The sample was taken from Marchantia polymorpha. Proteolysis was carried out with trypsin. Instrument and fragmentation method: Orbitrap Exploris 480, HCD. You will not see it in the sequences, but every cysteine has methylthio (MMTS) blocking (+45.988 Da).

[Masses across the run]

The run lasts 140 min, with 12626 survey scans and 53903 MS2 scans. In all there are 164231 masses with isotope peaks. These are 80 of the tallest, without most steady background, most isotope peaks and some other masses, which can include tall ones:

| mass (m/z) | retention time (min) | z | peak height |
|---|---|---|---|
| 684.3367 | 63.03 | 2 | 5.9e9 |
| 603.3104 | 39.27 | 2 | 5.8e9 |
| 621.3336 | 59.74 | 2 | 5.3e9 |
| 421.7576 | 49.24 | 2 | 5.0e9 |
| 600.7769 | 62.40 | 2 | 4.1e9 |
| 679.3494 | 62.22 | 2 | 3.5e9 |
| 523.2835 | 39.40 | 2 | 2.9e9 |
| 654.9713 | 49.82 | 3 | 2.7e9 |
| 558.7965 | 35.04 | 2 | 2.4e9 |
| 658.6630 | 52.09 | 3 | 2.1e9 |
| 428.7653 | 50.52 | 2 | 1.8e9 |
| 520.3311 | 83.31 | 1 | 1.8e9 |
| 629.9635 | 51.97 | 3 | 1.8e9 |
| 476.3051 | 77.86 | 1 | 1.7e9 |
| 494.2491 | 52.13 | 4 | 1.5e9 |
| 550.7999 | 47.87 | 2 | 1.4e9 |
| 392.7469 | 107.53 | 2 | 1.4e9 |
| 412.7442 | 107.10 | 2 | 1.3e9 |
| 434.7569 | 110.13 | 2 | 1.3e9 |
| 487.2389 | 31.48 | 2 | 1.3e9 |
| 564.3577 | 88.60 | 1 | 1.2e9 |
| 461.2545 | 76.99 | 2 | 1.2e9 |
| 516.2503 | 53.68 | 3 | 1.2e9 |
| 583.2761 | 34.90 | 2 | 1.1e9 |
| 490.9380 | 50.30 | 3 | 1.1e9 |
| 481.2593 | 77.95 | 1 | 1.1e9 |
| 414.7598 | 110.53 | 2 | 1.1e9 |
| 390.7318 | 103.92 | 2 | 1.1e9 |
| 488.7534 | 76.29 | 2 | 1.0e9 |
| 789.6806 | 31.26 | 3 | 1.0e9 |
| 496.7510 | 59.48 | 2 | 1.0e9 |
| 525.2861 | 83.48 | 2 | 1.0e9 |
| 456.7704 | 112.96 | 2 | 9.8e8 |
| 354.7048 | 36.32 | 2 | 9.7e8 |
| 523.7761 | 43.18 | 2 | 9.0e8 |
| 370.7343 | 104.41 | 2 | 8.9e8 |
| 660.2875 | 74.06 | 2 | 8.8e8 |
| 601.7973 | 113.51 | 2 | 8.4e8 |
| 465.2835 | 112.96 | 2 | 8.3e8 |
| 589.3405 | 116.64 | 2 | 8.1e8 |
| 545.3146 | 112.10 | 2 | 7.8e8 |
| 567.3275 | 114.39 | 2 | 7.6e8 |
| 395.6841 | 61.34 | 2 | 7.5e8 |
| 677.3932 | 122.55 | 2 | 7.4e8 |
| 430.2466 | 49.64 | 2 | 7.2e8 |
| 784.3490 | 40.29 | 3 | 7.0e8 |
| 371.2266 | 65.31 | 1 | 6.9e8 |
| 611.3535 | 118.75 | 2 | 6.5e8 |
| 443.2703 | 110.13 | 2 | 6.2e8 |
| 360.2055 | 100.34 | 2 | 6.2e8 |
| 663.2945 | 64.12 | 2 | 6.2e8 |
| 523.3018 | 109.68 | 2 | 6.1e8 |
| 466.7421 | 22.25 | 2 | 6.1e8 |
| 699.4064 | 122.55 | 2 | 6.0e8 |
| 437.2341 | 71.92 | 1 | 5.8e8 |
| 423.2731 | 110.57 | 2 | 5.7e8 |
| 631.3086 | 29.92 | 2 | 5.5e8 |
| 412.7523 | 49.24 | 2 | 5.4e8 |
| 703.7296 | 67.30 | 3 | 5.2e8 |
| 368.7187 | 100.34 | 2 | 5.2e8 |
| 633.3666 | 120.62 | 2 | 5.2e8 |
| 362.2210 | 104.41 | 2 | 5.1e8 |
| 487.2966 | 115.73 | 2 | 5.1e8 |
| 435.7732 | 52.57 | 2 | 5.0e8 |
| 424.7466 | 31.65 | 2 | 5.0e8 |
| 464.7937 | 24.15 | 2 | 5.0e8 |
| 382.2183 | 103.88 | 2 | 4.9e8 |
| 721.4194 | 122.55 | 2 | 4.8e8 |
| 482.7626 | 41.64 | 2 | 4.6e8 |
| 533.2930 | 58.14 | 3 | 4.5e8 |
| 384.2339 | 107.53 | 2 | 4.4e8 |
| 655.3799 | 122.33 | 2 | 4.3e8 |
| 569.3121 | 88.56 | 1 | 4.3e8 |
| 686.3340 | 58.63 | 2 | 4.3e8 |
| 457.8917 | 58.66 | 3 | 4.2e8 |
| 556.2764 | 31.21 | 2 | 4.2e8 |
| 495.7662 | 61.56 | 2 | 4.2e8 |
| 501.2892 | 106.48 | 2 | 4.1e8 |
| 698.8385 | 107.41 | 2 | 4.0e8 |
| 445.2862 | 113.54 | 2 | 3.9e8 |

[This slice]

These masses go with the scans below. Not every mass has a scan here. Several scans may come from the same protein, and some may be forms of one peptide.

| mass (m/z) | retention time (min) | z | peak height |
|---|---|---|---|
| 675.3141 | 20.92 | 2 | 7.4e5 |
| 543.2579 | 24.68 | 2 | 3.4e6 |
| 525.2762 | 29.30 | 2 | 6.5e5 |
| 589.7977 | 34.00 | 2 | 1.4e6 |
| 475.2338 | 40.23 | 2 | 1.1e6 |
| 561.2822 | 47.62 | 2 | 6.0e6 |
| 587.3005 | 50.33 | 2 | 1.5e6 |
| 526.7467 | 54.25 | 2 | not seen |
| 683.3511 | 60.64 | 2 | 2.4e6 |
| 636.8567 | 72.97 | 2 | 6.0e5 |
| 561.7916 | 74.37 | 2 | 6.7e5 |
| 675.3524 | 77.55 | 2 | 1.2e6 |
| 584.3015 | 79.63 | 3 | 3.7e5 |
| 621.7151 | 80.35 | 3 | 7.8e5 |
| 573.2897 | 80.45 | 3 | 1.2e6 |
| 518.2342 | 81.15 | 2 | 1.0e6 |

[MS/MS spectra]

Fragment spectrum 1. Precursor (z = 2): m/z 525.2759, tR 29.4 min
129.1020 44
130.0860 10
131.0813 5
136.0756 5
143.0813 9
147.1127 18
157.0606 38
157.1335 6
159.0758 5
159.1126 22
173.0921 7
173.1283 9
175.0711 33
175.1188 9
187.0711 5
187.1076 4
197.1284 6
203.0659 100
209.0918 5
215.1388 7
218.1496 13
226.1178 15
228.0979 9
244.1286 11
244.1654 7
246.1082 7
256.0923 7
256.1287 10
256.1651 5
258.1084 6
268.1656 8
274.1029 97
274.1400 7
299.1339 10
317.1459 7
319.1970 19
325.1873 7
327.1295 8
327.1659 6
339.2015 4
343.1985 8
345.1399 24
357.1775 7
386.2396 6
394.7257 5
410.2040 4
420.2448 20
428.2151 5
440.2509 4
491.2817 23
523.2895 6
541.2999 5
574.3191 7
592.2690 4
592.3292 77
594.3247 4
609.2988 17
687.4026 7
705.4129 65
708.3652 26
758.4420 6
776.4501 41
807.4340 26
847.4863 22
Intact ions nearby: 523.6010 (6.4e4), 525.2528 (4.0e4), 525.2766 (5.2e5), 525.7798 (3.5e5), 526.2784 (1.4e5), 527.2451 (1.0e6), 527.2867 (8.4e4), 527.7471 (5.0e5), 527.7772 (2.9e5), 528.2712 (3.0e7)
Annotation:
ion	m/z
y1-18	129.1020
y1-17	130.0860
AA internal	143.0813
y1	147.1127
DA-28 internal	159.0758
TA internal	173.0921
a2	175.0711
DA internal	187.0711
LT-18 internal	197.1284
b2	203.0659
LT internal	215.1388
y2	218.1496
a3	246.1082
b3-18	256.0923
TAT-18 internal	256.1287
AAL internal	256.1651
DAA internal	258.1084
b3	274.1029
TAT internal	274.1400
a4	317.1459
y3	319.1970
b4-18	327.1295
b4	345.1399
y4	420.2448
y5	491.2817
y6-18	574.3191
y6	592.3292
y7-18	687.4026
y7	705.4129
y8-18	758.4420
y8	776.4501
y9	847.4863
Sequence: SDAALTATTAK
Probability correct: 99%
Alternative assignments: none found
Source protein: Uncharacterized protein (MARPO_0112s0050, A0A2R6WC40)

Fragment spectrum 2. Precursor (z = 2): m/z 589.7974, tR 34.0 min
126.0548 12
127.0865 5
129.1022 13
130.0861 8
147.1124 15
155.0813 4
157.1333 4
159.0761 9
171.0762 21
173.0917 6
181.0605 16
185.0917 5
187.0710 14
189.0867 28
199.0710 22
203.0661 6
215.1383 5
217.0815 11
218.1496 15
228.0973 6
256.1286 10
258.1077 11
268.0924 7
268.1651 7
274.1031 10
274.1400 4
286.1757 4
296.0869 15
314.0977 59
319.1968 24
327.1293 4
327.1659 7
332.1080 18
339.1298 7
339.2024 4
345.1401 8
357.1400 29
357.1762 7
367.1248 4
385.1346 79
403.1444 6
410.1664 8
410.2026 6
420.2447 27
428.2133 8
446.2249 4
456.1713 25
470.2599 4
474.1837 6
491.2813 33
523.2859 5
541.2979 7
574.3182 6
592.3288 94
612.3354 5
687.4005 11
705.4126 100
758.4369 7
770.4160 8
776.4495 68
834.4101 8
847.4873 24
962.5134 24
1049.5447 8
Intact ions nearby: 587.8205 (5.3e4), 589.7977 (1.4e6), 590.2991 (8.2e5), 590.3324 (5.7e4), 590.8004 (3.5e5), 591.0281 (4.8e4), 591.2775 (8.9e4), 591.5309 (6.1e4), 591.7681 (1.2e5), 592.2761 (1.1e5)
Relative to scan 1, this peptide measures about 129.04 Da heavier. The peaks in common include scan 1's y2, y3, y4, y5, y6, y7, y8 and y9. Shifted by that mass: scan 1's b2 to 332.1080 (b3 here), b3 to 403.1444 (b4 here), b4 to 474.1837 (b5 here).
Annotation:
ion	m/z
y1-18	129.1022
y1-17	130.0861
y1	147.1124
TA-18 internal	155.0813
DA-28 internal	159.0761
TA internal	173.0917
DA internal	187.0710
a2	189.0867
b2-18	199.0710
SD internal	203.0661
LT internal	215.1383
b2	217.0815
y2	218.1496
TAT-18 internal	256.1286
DAA internal	258.1077
ALT-18 internal	268.1651
SDA internal	274.1031
TAT internal	274.1400
ALT internal	286.1757
b3-18	314.0977
y3	319.1968
b3	332.1080
SDAA internal	345.1401
b4-18	385.1346
b4	403.1444
y4	420.2447
b5-18	456.1713
b5	474.1837
y5	491.2813
y6-18	574.3182
y6	592.3288
y7-18	687.4005
y7	705.4126
y8-18	758.4369
y8	776.4495
y9	847.4873
y10	962.5134
y11	1049.5447
Sequence: ESDAALTATTAK
Probability correct: 99%
Alternative assignments: none found
Source protein: Uncharacterized protein (MARPO_0112s0050, A0A2R6WC40)

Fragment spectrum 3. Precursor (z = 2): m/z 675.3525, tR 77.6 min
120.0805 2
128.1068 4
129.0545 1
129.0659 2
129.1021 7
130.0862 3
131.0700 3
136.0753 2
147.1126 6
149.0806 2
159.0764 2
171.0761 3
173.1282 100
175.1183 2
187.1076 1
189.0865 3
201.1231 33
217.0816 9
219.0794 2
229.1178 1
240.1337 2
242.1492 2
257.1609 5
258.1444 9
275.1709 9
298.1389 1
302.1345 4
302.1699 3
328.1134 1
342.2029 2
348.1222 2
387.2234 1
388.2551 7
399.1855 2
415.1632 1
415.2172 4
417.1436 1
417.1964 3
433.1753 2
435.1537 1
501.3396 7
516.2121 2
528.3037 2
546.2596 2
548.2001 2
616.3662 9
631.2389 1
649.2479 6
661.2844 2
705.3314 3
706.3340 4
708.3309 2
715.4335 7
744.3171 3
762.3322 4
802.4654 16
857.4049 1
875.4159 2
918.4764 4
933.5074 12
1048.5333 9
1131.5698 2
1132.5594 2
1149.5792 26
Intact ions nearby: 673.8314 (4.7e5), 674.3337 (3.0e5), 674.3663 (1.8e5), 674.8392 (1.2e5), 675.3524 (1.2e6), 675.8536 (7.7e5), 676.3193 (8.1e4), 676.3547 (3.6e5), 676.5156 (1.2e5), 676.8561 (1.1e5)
Annotation:
ion	m/z
y1-18	129.1021
y1-17	130.0862
y1	147.1126
a2	173.1282
SV internal	187.1076
TD-28 internal	189.0865
b2	201.1231
TD internal	217.0816
MS internal	219.0794
DL internal	229.1178
IQ internal	242.1492
y2-18	257.1609
y2-17	258.1444
y2	275.1709
SVD internal	302.1345
b3	302.1699
DLI internal	342.2029
TDM internal	348.1222
y3	388.2551
b4-18	399.1855
SVDL internal	415.2172
b4	417.1964
DMSV internal	433.1753
TDMS internal	435.1537
y4	501.3396
y5	616.3662
y6	715.4335
y7	802.4654
y8	933.5074
y9	1048.5333
y10-18	1131.5698
y10-17	1132.5594
y10	1149.5792
Sequence: TVTDMSVDLIQK
Probability correct: 99%
Alternative assignments: none found
Source protein: Uncharacterized protein (MARPO_0112s0050, A0A2R6WC40)

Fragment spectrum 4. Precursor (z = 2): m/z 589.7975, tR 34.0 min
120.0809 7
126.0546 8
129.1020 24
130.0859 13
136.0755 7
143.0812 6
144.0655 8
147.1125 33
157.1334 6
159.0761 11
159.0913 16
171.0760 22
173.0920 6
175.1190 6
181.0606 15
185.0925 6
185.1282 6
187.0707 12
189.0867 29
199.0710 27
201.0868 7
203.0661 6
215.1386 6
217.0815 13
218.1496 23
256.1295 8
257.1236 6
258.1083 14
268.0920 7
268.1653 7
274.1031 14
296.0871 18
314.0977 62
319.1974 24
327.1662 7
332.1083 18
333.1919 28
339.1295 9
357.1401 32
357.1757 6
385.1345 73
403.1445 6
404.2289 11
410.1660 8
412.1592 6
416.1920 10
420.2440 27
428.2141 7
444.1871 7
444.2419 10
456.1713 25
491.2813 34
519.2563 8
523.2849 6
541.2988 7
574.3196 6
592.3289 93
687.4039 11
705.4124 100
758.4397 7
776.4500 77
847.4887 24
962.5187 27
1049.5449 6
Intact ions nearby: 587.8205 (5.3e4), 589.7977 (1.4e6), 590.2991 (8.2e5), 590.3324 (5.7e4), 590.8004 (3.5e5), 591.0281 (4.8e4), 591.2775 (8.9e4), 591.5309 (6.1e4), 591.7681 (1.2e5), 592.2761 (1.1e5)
Same precursor as scan 2 and at about the same time. Recurring here: scan 2's y4, y5, y6, y7, y8, y9, y10 and y11.
Annotation:
ion	m/z
y1-18	129.1020
y1-17	130.0859
AA internal	143.0812
y1	147.1125
AL-28 internal	157.1334
DA-28 internal	159.0761
TA internal	173.0920
AL internal	185.1282
DA internal	187.0707
a2	189.0867
b2-18	199.0710
SD internal	203.0661
LT internal	215.1386
b2	217.0815
y2	218.1496
DAA internal	258.1083
SDA internal	274.1031
b3-18	314.0977
y3	319.1974
b3	332.1083
b4-18	385.1345
b4	403.1445
y4	420.2440
b5-18	456.1713
y5	491.2813
y6-18	574.3196
y6	592.3289
y7-18	687.4039
y7	705.4124
y8-18	758.4397
y8	776.4500
y9	847.4887
y10	962.5187
y11	1049.5449
Sequence: ESDAALTATTAK
Probability correct: 99%
Alternative assignments: none found
Source protein: Uncharacterized protein (MARPO_0112s0050, A0A2R6WC40)

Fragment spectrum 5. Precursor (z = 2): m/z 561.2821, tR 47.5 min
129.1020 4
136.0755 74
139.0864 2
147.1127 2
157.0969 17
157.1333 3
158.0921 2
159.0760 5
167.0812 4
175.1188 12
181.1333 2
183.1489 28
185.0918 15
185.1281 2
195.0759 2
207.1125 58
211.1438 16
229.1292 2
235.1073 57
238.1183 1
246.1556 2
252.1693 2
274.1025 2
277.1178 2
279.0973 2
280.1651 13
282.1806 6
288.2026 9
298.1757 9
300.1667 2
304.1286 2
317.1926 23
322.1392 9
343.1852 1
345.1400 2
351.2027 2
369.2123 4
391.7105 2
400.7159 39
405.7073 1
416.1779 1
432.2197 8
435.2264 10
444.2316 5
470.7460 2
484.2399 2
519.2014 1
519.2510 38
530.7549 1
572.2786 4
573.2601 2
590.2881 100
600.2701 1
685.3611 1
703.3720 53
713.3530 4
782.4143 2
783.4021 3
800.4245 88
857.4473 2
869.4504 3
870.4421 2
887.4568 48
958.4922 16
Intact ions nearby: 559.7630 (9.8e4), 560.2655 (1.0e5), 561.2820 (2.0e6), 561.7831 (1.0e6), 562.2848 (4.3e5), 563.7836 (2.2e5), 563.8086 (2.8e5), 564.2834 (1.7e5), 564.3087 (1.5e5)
Annotation:
ion	m/z
immonium Y	136.0755
SP-28 internal	157.0969
LA-28 internal	157.1333
y1-17	158.0921
AS internal	159.0760
SP-18 internal	167.0812
y1	175.1188
PL-28 internal	183.1489
SP internal	185.0918
LA internal	185.1281
a2	207.1125
PL internal	211.1438
y2-17	229.1292
b2	235.1073
y2	246.1556
ASD internal	274.1025
SPL-18 internal	280.1651
PLA internal	282.1806
SPL internal	298.1757
y3-17	300.1667
b3-18	304.1286
y3	317.1926
b3	322.1392
y7-18^2	343.1852
ASDA internal	345.1400
ASPL internal	369.2123
y8-18^2	391.7105
y8^2	400.7159
y4	432.2197
y9-18^2	435.2264
y9^2	444.2316
y10-18^2	470.7460
PLASD internal	484.2399
y5	519.2510
y6-18	572.2786
y6-17	573.2601
y6	590.2881
y7-18	685.3611
y7	703.3720
y8-18	782.4143
y8-17	783.4021
y8	800.4245
y9-18	869.4504
y9	887.4568
y10	958.4922
Sequence: YASPLASDAAR
Probability correct: 99%
Alternative assignments: none found
Source protein: Rhodanese domain-containing protein (Mp_6g00590, A0AAF6BM43)

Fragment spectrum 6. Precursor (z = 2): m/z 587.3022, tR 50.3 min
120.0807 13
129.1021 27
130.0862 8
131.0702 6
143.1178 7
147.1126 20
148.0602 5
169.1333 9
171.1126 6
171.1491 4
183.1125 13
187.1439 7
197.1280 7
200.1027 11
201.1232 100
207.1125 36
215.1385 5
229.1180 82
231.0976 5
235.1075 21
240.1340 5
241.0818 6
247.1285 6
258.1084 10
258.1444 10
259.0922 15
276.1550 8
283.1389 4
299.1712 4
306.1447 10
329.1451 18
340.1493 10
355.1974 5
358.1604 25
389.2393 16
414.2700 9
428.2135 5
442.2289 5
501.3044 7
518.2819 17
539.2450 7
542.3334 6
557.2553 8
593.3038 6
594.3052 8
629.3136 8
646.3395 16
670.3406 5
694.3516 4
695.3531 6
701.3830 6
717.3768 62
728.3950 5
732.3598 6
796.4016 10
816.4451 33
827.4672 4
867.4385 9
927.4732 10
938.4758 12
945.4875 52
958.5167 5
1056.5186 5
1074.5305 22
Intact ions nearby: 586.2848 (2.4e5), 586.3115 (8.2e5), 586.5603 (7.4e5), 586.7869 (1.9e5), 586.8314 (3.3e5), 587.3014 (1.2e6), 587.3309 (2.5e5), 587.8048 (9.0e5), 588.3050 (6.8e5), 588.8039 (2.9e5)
Annotation:
ion	m/z
y1-18	129.1021
y1-17	130.0862
VA-28 internal	143.1178
y1	147.1126
VA internal	171.1126
AQ internal	200.1027
a2	201.1232
b2	229.1180
EE-28 internal	231.0976
EE-18 internal	241.0818
QE internal	258.1084
y2-18	258.1444
EE internal	259.0922
y2	276.1550
VAQ internal	299.1712
AQE internal	329.1451
b3-18	340.1493
b3	358.1604
y3	389.2393
EVAQ internal	428.2135
AQEL internal	442.2289
y4	518.2819
y5-17	629.3136
y5	646.3395
y6	717.3768
y7	816.4451
y8-18	927.4732
y8	945.4875
y9-18	1056.5186
y9	1074.5305
Sequence: VEEVAQELEK
Probability correct: 99%
Alternative assignments: none found
Source protein: Uncharacterized protein (AXG93_2016s1140, A0A176VV83)

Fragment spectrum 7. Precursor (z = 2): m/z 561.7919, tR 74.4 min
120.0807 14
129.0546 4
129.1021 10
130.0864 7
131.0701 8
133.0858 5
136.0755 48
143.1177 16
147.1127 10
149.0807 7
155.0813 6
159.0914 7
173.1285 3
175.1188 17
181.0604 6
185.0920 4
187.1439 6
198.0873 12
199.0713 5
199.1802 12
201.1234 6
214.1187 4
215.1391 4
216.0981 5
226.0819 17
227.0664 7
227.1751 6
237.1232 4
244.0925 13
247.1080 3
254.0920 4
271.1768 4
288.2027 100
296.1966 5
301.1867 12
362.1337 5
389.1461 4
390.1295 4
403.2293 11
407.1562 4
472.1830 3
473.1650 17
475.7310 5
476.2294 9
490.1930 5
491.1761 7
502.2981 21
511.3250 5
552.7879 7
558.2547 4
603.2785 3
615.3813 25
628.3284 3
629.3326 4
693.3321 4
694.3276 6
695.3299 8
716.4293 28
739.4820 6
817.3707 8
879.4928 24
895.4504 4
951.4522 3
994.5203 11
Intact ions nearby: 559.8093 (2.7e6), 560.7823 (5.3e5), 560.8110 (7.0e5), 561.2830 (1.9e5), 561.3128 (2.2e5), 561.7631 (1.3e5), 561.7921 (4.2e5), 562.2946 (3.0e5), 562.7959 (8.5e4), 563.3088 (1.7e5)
Annotation:
ion	m/z
immonium Y	136.0755
y1	175.1188
TI-28 internal	187.1439
TI internal	215.1391
a2	216.0981
b2-18	226.0819
b2-17	227.0664
b2	244.0925
y2-17	271.1768
y2	288.2027
b3-18	389.1461
b3-17	390.1295
y3	403.2293
b3	407.1562
b4-18	490.1930
b4-17	491.1761
y4	502.2981
p-18^2	552.7879
b5-18	603.2785
y5	615.3813
y6	716.4293
b7-18	817.3707
y7	879.4928
y8	994.5203
Sequence: QDYTIVDIR
Probability correct: 99%
Alternative assignments: none found
Source protein: Rhodanese domain-containing protein (Mp_6g00590, A0AAF6BM43)

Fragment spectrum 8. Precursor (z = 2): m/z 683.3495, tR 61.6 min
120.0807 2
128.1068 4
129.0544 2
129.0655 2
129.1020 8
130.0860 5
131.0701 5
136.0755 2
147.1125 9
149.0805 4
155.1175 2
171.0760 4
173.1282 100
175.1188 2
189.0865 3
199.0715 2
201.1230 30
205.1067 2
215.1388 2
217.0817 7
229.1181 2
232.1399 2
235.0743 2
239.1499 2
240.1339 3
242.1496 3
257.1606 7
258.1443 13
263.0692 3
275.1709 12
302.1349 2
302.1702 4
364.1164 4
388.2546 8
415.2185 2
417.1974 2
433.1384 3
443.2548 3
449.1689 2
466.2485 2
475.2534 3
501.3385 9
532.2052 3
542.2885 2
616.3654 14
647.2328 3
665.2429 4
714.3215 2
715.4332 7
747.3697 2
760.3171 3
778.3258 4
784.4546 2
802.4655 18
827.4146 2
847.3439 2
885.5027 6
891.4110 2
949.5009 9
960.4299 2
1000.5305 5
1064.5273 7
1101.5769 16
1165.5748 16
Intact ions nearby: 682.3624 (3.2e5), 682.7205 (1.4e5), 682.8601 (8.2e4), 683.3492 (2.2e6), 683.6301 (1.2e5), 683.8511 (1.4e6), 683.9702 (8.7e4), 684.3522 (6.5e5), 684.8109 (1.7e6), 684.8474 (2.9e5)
Relative to scan 3, this peptide measures about 15.99 Da heavier. Shared peaks include that scan's b4, y1, y2, y3, y4, y5, y6 and y7. Moved by the same mass: that scan's y8 to 949.5009, y9 to 1064.5273, y10 to 1165.5748.
Annotation:
ion	m/z
y1-18	129.1020
y1-17	130.0860
y1	147.1125
a2	173.1282
TD-28 internal	189.0865
TD-18 internal	199.0715
b2	201.1230
TD internal	217.0817
DL internal	229.1181
M(+15.99)S internal	235.0743
IQ internal	242.1496
y2-18	257.1606
y2-17	258.1443
DM(+15.99) internal	263.0692
y2	275.1709
SVD internal	302.1349
b3	302.1702
TDM(+15.99) internal	364.1164
y3	388.2546
SVDL internal	415.2185
b4	417.1974
y8-64^2	443.2548
DM(+15.99)SV internal	449.1689
y8-18^2	466.2485
y8^2	475.2534
y4	501.3385
y5	616.3654
y6	715.4332
y7-18	784.4546
y7	802.4655
b8-18	847.3439
y8-64	885.5027
y8	949.5009
b9-18	960.4299
y9-64	1000.5305
y9	1064.5273
y10-64	1101.5769
y10	1165.5748
Sequence: TVTDM(+15.99)SVDLIQK
Probability correct: 99%
Alternative assignments: none found
Source protein: Uncharacterized protein (MARPO_0112s0050, A0A2R6WC40)

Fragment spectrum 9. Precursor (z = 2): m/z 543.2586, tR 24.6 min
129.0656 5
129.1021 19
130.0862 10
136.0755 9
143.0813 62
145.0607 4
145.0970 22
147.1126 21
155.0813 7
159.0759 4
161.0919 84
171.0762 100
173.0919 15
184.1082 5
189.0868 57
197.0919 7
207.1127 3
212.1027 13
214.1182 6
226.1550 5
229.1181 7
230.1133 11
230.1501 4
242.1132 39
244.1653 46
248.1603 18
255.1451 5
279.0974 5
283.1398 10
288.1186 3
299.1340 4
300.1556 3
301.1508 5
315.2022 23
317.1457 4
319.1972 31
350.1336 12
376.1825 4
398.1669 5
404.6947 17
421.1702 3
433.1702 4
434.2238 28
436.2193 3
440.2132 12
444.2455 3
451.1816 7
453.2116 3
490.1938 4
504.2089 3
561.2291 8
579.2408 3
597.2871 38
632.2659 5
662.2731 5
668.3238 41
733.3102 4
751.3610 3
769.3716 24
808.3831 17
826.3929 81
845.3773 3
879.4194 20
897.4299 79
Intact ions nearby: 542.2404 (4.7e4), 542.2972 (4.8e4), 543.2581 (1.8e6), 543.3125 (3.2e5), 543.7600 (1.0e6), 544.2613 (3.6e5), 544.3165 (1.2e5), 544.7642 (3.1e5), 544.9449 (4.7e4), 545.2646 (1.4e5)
Annotation:
ion	m/z
AG internal	129.0656
y1-18	129.1021
y1-17	130.0862
immonium Y	136.0755
TA-28 internal	145.0970
y1	147.1126
TA-18 internal	155.0813
GT internal	159.0759
a2	161.0919
b2-18	171.0762
TA internal	173.0919
b2	189.0868
TAG-18 internal	212.1027
TAG internal	230.1133
y2-18	230.1501
b3-18	242.1132
y2	248.1603
YD internal	279.0974
DAT internal	288.1186
b4-18	299.1340
AGTA internal	301.1508
b4	317.1457
y3	319.1972
AYD internal	350.1336
y7-18^2	376.1825
y8-18^2	404.6947
AYDA internal	421.1702
y4	434.2238
y9-18^2	440.2132
TAYD internal	451.1816
y5	597.2871
y6	668.3238
y7-18	751.3610
y7	769.3716
y8-18	808.3831
y8	826.3929
y9-18	879.4194
y9	897.4299
Sequence: STAGTAYDATK
Probability correct: 99%
Alternative assignments: none found
Source protein: Rhodanese domain-containing protein (Mp_6g00590, A0AAF6BM43)

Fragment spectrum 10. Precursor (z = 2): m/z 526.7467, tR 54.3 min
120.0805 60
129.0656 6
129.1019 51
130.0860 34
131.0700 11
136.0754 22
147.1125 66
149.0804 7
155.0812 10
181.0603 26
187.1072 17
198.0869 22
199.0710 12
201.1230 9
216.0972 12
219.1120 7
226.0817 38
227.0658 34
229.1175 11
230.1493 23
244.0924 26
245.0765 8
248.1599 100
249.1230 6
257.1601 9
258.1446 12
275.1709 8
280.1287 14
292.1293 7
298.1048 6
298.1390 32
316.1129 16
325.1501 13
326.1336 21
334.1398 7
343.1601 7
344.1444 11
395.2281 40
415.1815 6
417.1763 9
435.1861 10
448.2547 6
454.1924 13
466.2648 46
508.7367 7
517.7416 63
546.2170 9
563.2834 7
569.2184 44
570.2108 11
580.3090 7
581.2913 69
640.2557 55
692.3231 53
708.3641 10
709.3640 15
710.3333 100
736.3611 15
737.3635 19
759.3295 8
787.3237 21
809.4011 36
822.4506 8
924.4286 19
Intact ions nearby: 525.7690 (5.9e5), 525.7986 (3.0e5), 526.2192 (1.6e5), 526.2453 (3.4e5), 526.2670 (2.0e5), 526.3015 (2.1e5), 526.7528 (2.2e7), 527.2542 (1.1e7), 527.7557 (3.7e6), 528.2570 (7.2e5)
Annotation:
ion	m/z
immonium F	120.0805
y1-18	129.1019
y1-17	130.0860
y1	147.1125
VE-28 internal	201.1230
a2	216.0972
AF internal	219.1120
b2-18	226.0817
b2-17	227.0658
VE internal	229.1175
y2-18	230.1493
b2	244.0924
ED internal	245.0765
y2	248.1599
FT internal	249.1230
EDA-18 internal	298.1048
EDA internal	316.1129
b3-18	325.1501
b3-17	326.1336
DAF internal	334.1398
b3	343.1601
DVE internal	344.1444
y3	395.2281
VEDA internal	415.1815
DAFT internal	435.1861
y4-18	448.2547
b4-18	454.1924
y4	466.2648
p-18^2	517.7416
y5-18	563.2834
b5-18	569.2184
y5	581.2913
b6-18	640.2557
y6-18	692.3231
y6	710.3333
b7-18	787.3237
y7	809.4011
y8	924.4286
Sequence: QDVEDAFTK
Probability correct: 99%
Alternative assignments: none found
Source protein: Rhodanese domain-containing protein (Mp_6g00590, A0AAF6BM43)

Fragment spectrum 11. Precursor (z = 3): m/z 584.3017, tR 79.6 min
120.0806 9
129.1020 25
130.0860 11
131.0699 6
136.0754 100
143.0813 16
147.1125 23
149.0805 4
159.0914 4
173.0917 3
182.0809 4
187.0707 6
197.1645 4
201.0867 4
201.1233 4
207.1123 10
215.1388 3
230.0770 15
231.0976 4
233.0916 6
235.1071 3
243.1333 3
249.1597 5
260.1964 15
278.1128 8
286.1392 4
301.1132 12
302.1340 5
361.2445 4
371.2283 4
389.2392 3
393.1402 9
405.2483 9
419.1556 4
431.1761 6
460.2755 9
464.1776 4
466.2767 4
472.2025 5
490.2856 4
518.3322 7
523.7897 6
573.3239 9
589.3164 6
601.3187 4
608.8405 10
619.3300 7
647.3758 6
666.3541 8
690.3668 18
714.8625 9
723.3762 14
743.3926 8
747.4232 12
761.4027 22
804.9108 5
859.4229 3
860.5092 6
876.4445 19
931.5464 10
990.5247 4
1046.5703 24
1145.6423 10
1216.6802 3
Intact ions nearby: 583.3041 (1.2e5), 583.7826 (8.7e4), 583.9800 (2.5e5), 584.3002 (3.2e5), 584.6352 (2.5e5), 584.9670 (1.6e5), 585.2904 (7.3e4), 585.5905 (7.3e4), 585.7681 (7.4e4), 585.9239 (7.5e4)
Annotation:
ion	m/z
y1-18	129.1020
y1-17	130.0860
immonium Y	136.0754
b2	143.0813
y1	147.1125
DA internal	187.0707
AY-28 internal	207.1123
TL internal	215.1388
ND internal	230.0770
ET internal	231.0976
AY internal	235.1071
y2	260.1964
YN internal	278.1128
DAV internal	286.1392
NDA internal	301.1132
y3	361.2445
LKE internal	371.2283
YND internal	393.1402
AYND internal	464.1776
y8^2	466.2767
y4	490.2856
y9^2	523.7897
y10^2	573.3239
y5-18	601.3187
y11^2	608.8405
y5	619.3300
y12^2	666.3541
y13-17^2	714.8625
y13^2	723.3762
y6	747.4232
y14^2	804.9108
y7	860.5092
y8	931.5464
y9	1046.5703
y10	1145.6423
y11	1216.6802
Sequence: AAYNDAVDALKEETLK
Probability correct: 99%
Alternative assignments: none found
Source protein: Uncharacterized protein (AXG93_2016s1140, A0A176VV83)
Probably co-isolated: KYILENDLATEAELK (3+), giving y3 389.2392, b3 405.2483, y4 460.2755, b4 518.3322, y5 589.3164, b5 647.3758, y6 690.3668, y7 761.4027, b7 876.4445

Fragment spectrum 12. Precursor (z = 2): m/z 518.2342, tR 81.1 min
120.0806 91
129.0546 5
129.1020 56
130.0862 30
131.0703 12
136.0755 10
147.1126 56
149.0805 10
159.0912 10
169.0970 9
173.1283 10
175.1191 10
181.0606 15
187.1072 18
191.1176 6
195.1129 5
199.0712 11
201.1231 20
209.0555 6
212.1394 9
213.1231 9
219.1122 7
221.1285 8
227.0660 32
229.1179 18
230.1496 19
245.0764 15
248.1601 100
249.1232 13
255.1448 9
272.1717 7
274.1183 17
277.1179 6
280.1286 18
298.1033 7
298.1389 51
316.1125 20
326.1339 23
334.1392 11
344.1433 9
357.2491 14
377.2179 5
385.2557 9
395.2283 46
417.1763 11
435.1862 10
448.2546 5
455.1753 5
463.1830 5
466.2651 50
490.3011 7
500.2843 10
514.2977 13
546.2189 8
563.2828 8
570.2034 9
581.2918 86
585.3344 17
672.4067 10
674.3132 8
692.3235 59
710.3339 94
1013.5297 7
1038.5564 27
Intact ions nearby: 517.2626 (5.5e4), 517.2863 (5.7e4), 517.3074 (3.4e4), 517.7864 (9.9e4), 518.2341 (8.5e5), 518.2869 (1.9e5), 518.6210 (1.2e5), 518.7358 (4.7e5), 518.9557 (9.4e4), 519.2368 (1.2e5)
Against scan 10, the neutral mass is about 17.03 Da lighter. Recurring here: scan 10's y1, y2, y3, y4, y5 and y6. Moved by the same mass: scan 10's b2 to 227.0660, b3 to 326.1339.
Annotation:
ion	m/z
immonium F	120.0806
y1-18	129.1020
y1-17	130.0862
y1	147.1126
AF-28 internal	191.1176
a2	199.0712
VE-28 internal	201.1231
b2-18	209.0555
AF internal	219.1122
FT-28 internal	221.1285
b2	227.0660
VE internal	229.1179
y2-18	230.1496
ED internal	245.0764
y2	248.1601
FT internal	249.1232
EDA-18 internal	298.1033
a3	298.1389
EDA internal	316.1125
b3	326.1339
DAF internal	334.1392
DVE internal	344.1433
y3-18	377.2179
y3	395.2283
DAFT internal	435.1862
y4-18	448.2546
b4	455.1753
EDAF internal	463.1830
y4	466.2651
y5-18	563.2828
b5	570.2034
y5	581.2918
y6-18	692.3235
y6	710.3339
Sequence: (-17.03)-QDVEDAFTK
Probability correct: 99%
Alternative assignments: none found
Source protein: Rhodanese domain-containing protein (Mp_6g00590, A0AAF6BM43)

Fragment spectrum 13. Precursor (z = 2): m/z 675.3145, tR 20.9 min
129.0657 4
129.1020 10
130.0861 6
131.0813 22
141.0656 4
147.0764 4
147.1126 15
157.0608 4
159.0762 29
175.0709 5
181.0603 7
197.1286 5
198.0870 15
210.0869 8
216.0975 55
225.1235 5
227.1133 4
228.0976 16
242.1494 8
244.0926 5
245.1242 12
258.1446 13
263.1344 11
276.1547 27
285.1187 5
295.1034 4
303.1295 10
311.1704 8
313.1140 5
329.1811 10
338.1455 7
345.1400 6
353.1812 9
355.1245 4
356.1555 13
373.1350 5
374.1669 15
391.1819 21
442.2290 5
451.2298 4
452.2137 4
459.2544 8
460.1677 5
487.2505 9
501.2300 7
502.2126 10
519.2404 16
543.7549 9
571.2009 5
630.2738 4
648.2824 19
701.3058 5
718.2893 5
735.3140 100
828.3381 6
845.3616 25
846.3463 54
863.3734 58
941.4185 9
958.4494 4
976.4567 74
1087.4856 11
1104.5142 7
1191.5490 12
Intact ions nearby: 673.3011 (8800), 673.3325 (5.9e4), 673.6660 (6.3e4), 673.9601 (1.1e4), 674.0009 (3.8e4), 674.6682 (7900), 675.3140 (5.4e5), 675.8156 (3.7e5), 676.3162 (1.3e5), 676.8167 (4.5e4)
Annotation:
ion	m/z
y1-18	129.1020
y1-17	130.0861
a2	131.0813
b2-18	141.0656
SS-28 internal	147.0764
y1	147.1126
SS-18 internal	157.0608
b2	159.0762
SS internal	175.0709
SQ-18 internal	198.0870
SQ internal	216.0975
b3-18	228.0976
QL internal	242.1494
QD internal	244.0926
y2-18	258.1446
y2	276.1547
SSQ-18 internal	285.1187
SSQ internal	303.1295
SQL-18 internal	311.1704
SQL internal	329.1811
QSE internal	345.1400
EQD-18 internal	355.1245
b4-18	356.1555
EQD internal	373.1350
b4	374.1669
y3	391.1819
a5	459.2544
SEQD internal	460.1677
b5	487.2505
y4-18	501.2300
y4-17	502.2126
y4	519.2404
y9-18^2	543.7549
y5-18	630.2738
y5	648.2824
y6-17	718.2893
y6	735.3140
y7-18	845.3616
y7-17	846.3463
y7	863.3734
y8-18	958.4494
y8	976.4567
y9-17	1087.4856
y9	1104.5142
y10	1191.5490
Sequence: ASSQLQSEQDEK
Probability correct: 99%
Alternative assignments: none found
Source protein: Uncharacterized protein (Mp_4g19840, A0AAF6BBR9)

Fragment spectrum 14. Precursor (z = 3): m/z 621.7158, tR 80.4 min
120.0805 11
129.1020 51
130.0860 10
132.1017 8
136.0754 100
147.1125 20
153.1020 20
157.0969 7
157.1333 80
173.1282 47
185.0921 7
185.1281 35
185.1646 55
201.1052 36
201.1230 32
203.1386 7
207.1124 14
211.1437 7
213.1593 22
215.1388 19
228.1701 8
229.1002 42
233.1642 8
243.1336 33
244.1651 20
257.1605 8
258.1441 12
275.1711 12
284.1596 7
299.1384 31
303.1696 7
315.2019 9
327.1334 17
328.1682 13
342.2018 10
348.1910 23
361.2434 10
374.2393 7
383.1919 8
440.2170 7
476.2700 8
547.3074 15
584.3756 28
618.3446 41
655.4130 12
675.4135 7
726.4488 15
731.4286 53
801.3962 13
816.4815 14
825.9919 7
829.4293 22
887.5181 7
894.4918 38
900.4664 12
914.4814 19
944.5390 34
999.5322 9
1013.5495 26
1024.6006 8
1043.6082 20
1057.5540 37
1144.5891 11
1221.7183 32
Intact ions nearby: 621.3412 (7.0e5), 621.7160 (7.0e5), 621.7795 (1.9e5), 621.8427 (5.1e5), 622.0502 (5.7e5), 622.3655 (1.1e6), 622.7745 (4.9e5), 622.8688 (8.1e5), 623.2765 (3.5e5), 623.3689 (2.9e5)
Annotation:
ion	m/z
y1-18	129.1020
y1-17	130.0860
y1	147.1125
a2	185.1646
b2	213.1593
y4^2	244.1651
y2-18	257.1605
y2-17	258.1441
y2	275.1711
y3	374.2393
y5	584.3756
y6	655.4130
y13^2	675.4135
y7	726.4488
y16^2	825.9919
b10	1024.6006
y12	1221.7183
Sequence: VLTTVKPGIDIAAPLVQK
Probability correct: 99%
Alternative assignments: none found
Source protein: Rhodanese domain-containing protein (Mp_6g00590, A0AAF6BM43)
Probably co-isolated: AIYYLAADTIK (2+), giving b2 185.1281, b3 348.1910, y3 361.2434, y4 476.2700, y5 547.3074, y6 618.3446, y7 731.4286, y8 894.4918, y9 1057.5540

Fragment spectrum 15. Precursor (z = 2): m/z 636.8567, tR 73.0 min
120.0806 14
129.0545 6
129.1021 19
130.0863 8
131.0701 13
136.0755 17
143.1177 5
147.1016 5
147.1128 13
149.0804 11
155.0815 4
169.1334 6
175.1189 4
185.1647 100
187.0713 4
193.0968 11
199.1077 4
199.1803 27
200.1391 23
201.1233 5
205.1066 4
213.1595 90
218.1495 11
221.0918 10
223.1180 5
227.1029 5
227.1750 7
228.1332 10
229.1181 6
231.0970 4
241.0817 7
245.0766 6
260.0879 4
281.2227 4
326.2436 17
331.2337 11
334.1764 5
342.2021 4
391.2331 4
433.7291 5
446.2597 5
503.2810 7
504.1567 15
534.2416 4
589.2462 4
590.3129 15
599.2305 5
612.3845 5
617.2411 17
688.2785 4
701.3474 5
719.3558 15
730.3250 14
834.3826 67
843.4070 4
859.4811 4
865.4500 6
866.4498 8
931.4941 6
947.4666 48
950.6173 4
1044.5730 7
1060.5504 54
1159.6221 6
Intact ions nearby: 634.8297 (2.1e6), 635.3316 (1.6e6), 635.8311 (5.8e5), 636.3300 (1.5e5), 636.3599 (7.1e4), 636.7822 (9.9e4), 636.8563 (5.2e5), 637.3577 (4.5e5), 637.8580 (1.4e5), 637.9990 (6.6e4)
Annotation:
ion	m/z
y1-18	129.1021
y1-17	130.0863
y1	147.1128
a2	185.1647
II-28 internal	199.1803
y2-18	200.1391
y2-17	201.1233
b2	213.1595
y2	218.1495
II internal	227.1750
ID internal	229.1181
DE internal	245.0766
SGD internal	260.0879
b3	326.2436
y3	331.2337
IID internal	342.2021
y4	446.2597
y5	503.2810
y6	590.3129
y7-18	701.3474
y7	719.3558
y8	834.3826
y9	947.4666
y10	1060.5504
y11	1159.6221
Sequence: IVIIDESGDIAK
Probability correct: 99%
Alternative assignments: none found
Source protein: Rhodanese domain-containing protein (Mp_6g00590, A0AAF6BM43)

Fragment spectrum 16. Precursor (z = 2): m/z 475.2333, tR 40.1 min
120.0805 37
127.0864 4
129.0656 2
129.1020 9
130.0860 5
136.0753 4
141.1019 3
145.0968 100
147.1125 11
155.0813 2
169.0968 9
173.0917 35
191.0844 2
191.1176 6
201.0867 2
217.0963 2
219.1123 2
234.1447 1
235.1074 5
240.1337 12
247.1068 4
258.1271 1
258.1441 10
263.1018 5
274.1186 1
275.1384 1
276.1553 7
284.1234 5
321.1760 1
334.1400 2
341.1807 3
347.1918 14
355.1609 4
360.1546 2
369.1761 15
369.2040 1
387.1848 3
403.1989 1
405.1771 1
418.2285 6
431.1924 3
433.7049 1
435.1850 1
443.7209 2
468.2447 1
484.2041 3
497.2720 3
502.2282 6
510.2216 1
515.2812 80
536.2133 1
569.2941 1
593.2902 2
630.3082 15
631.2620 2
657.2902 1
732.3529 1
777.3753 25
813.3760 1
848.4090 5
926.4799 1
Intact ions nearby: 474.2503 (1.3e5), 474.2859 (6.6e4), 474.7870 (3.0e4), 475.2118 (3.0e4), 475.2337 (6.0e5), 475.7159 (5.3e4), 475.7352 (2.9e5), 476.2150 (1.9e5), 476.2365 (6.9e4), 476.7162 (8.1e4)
Annotation:
ion	m/z
immonium F	120.0805
y1-18	129.1020
y1-17	130.0860
PA-28 internal	141.1019
a2	145.0968
y1	147.1125
b2-18	155.0813
PA internal	169.0968
b2	173.0917
AF-28 internal	191.1176
AE internal	201.0867
AF internal	219.1123
FD-28 internal	235.1074
PAA internal	240.1337
y5^2	258.1441
FD internal	263.1018
y2	276.1553
DPA internal	284.1234
AFD internal	334.1400
y3	347.1918
DPAA internal	355.1609
FDP internal	360.1546
PAAE internal	369.1761
y4	418.2285
AFDP internal	431.1924
b4	435.1850
y5-18	497.2720
y5	515.2812
y6	630.3082
y7	777.3753
y8	848.4090
Sequence: TAFDPAAEK
Probability correct: 99%
Alternative assignments: none found
Source protein: Uncharacterized protein (AXG93_2016s1140, A0A176VV83)

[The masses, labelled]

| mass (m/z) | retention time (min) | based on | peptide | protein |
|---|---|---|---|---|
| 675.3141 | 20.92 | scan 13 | ASSQLQSEQDEK | Uncharacterized protein (A0AAF6BBR9) |
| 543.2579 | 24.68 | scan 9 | STAGTAYDATK | Rhodanese domain-containing protein (A0AAF6BM43) |
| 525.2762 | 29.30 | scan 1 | SDAALTATTAK | Uncharacterized protein (A0A2R6WC40) |
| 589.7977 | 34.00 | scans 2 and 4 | ESDAALTATTAK | Uncharacterized protein (A0A2R6WC40) |
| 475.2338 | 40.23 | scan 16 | TAFDPAAEK | Uncharacterized protein (A0A176VV83) |
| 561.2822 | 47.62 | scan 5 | YASPLASDAAR | Rhodanese domain-containing protein (A0AAF6BM43) |
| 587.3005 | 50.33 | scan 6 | VEEVAQELEK | Uncharacterized protein (A0A176VV83) |
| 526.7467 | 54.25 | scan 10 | QDVEDAFTK | Rhodanese domain-containing protein (A0AAF6BM43) |
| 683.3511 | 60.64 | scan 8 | TVTDM(+15.99)SVDLIQK | Uncharacterized protein (A0A2R6WC40) |
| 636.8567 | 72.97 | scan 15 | IVIIDESGDIAK | Rhodanese domain-containing protein (A0AAF6BM43) |
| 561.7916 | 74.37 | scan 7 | QDYTIVDIR | Rhodanese domain-containing protein (A0AAF6BM43) |
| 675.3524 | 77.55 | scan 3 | TVTDMSVDLIQK | Uncharacterized protein (A0A2R6WC40) |
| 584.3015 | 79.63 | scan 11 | AAYNDAVDALKEETLK | Uncharacterized protein (A0A176VV83) |
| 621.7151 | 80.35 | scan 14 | VLTTVKPGIDIAAPLVQK | Rhodanese domain-containing protein (A0AAF6BM43) |
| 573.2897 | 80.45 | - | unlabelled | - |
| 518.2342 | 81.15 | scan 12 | (-17.03)-QDVEDAFTK | Rhodanese domain-containing protein (A0AAF6BM43) |

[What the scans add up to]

- Scans 1, 2, 3, 4 and 8: 3 peptides of Uncharacterized protein (MARPO_0112s0050, A0A2R6WC40). These scans cover residues 538-549 and 1060-1071 of its 1076 residues.
- Scans 5, 7, 9, 10, 12, 14 and 15: 6 peptides of Rhodanese domain-containing protein (Mp_6g00590, A0AAF6BM43). These scans cover residues 83-91, 101-111, 117-134, 142-152, 249-257 and 321-332 of its 404 residues.
- Scans 6, 11 and 16: 3 peptides of Uncharacterized protein (AXG93_2016s1140, A0A176VV83). These scans cover residues 95-104, 111-126 and 133-141 of its 358 residues.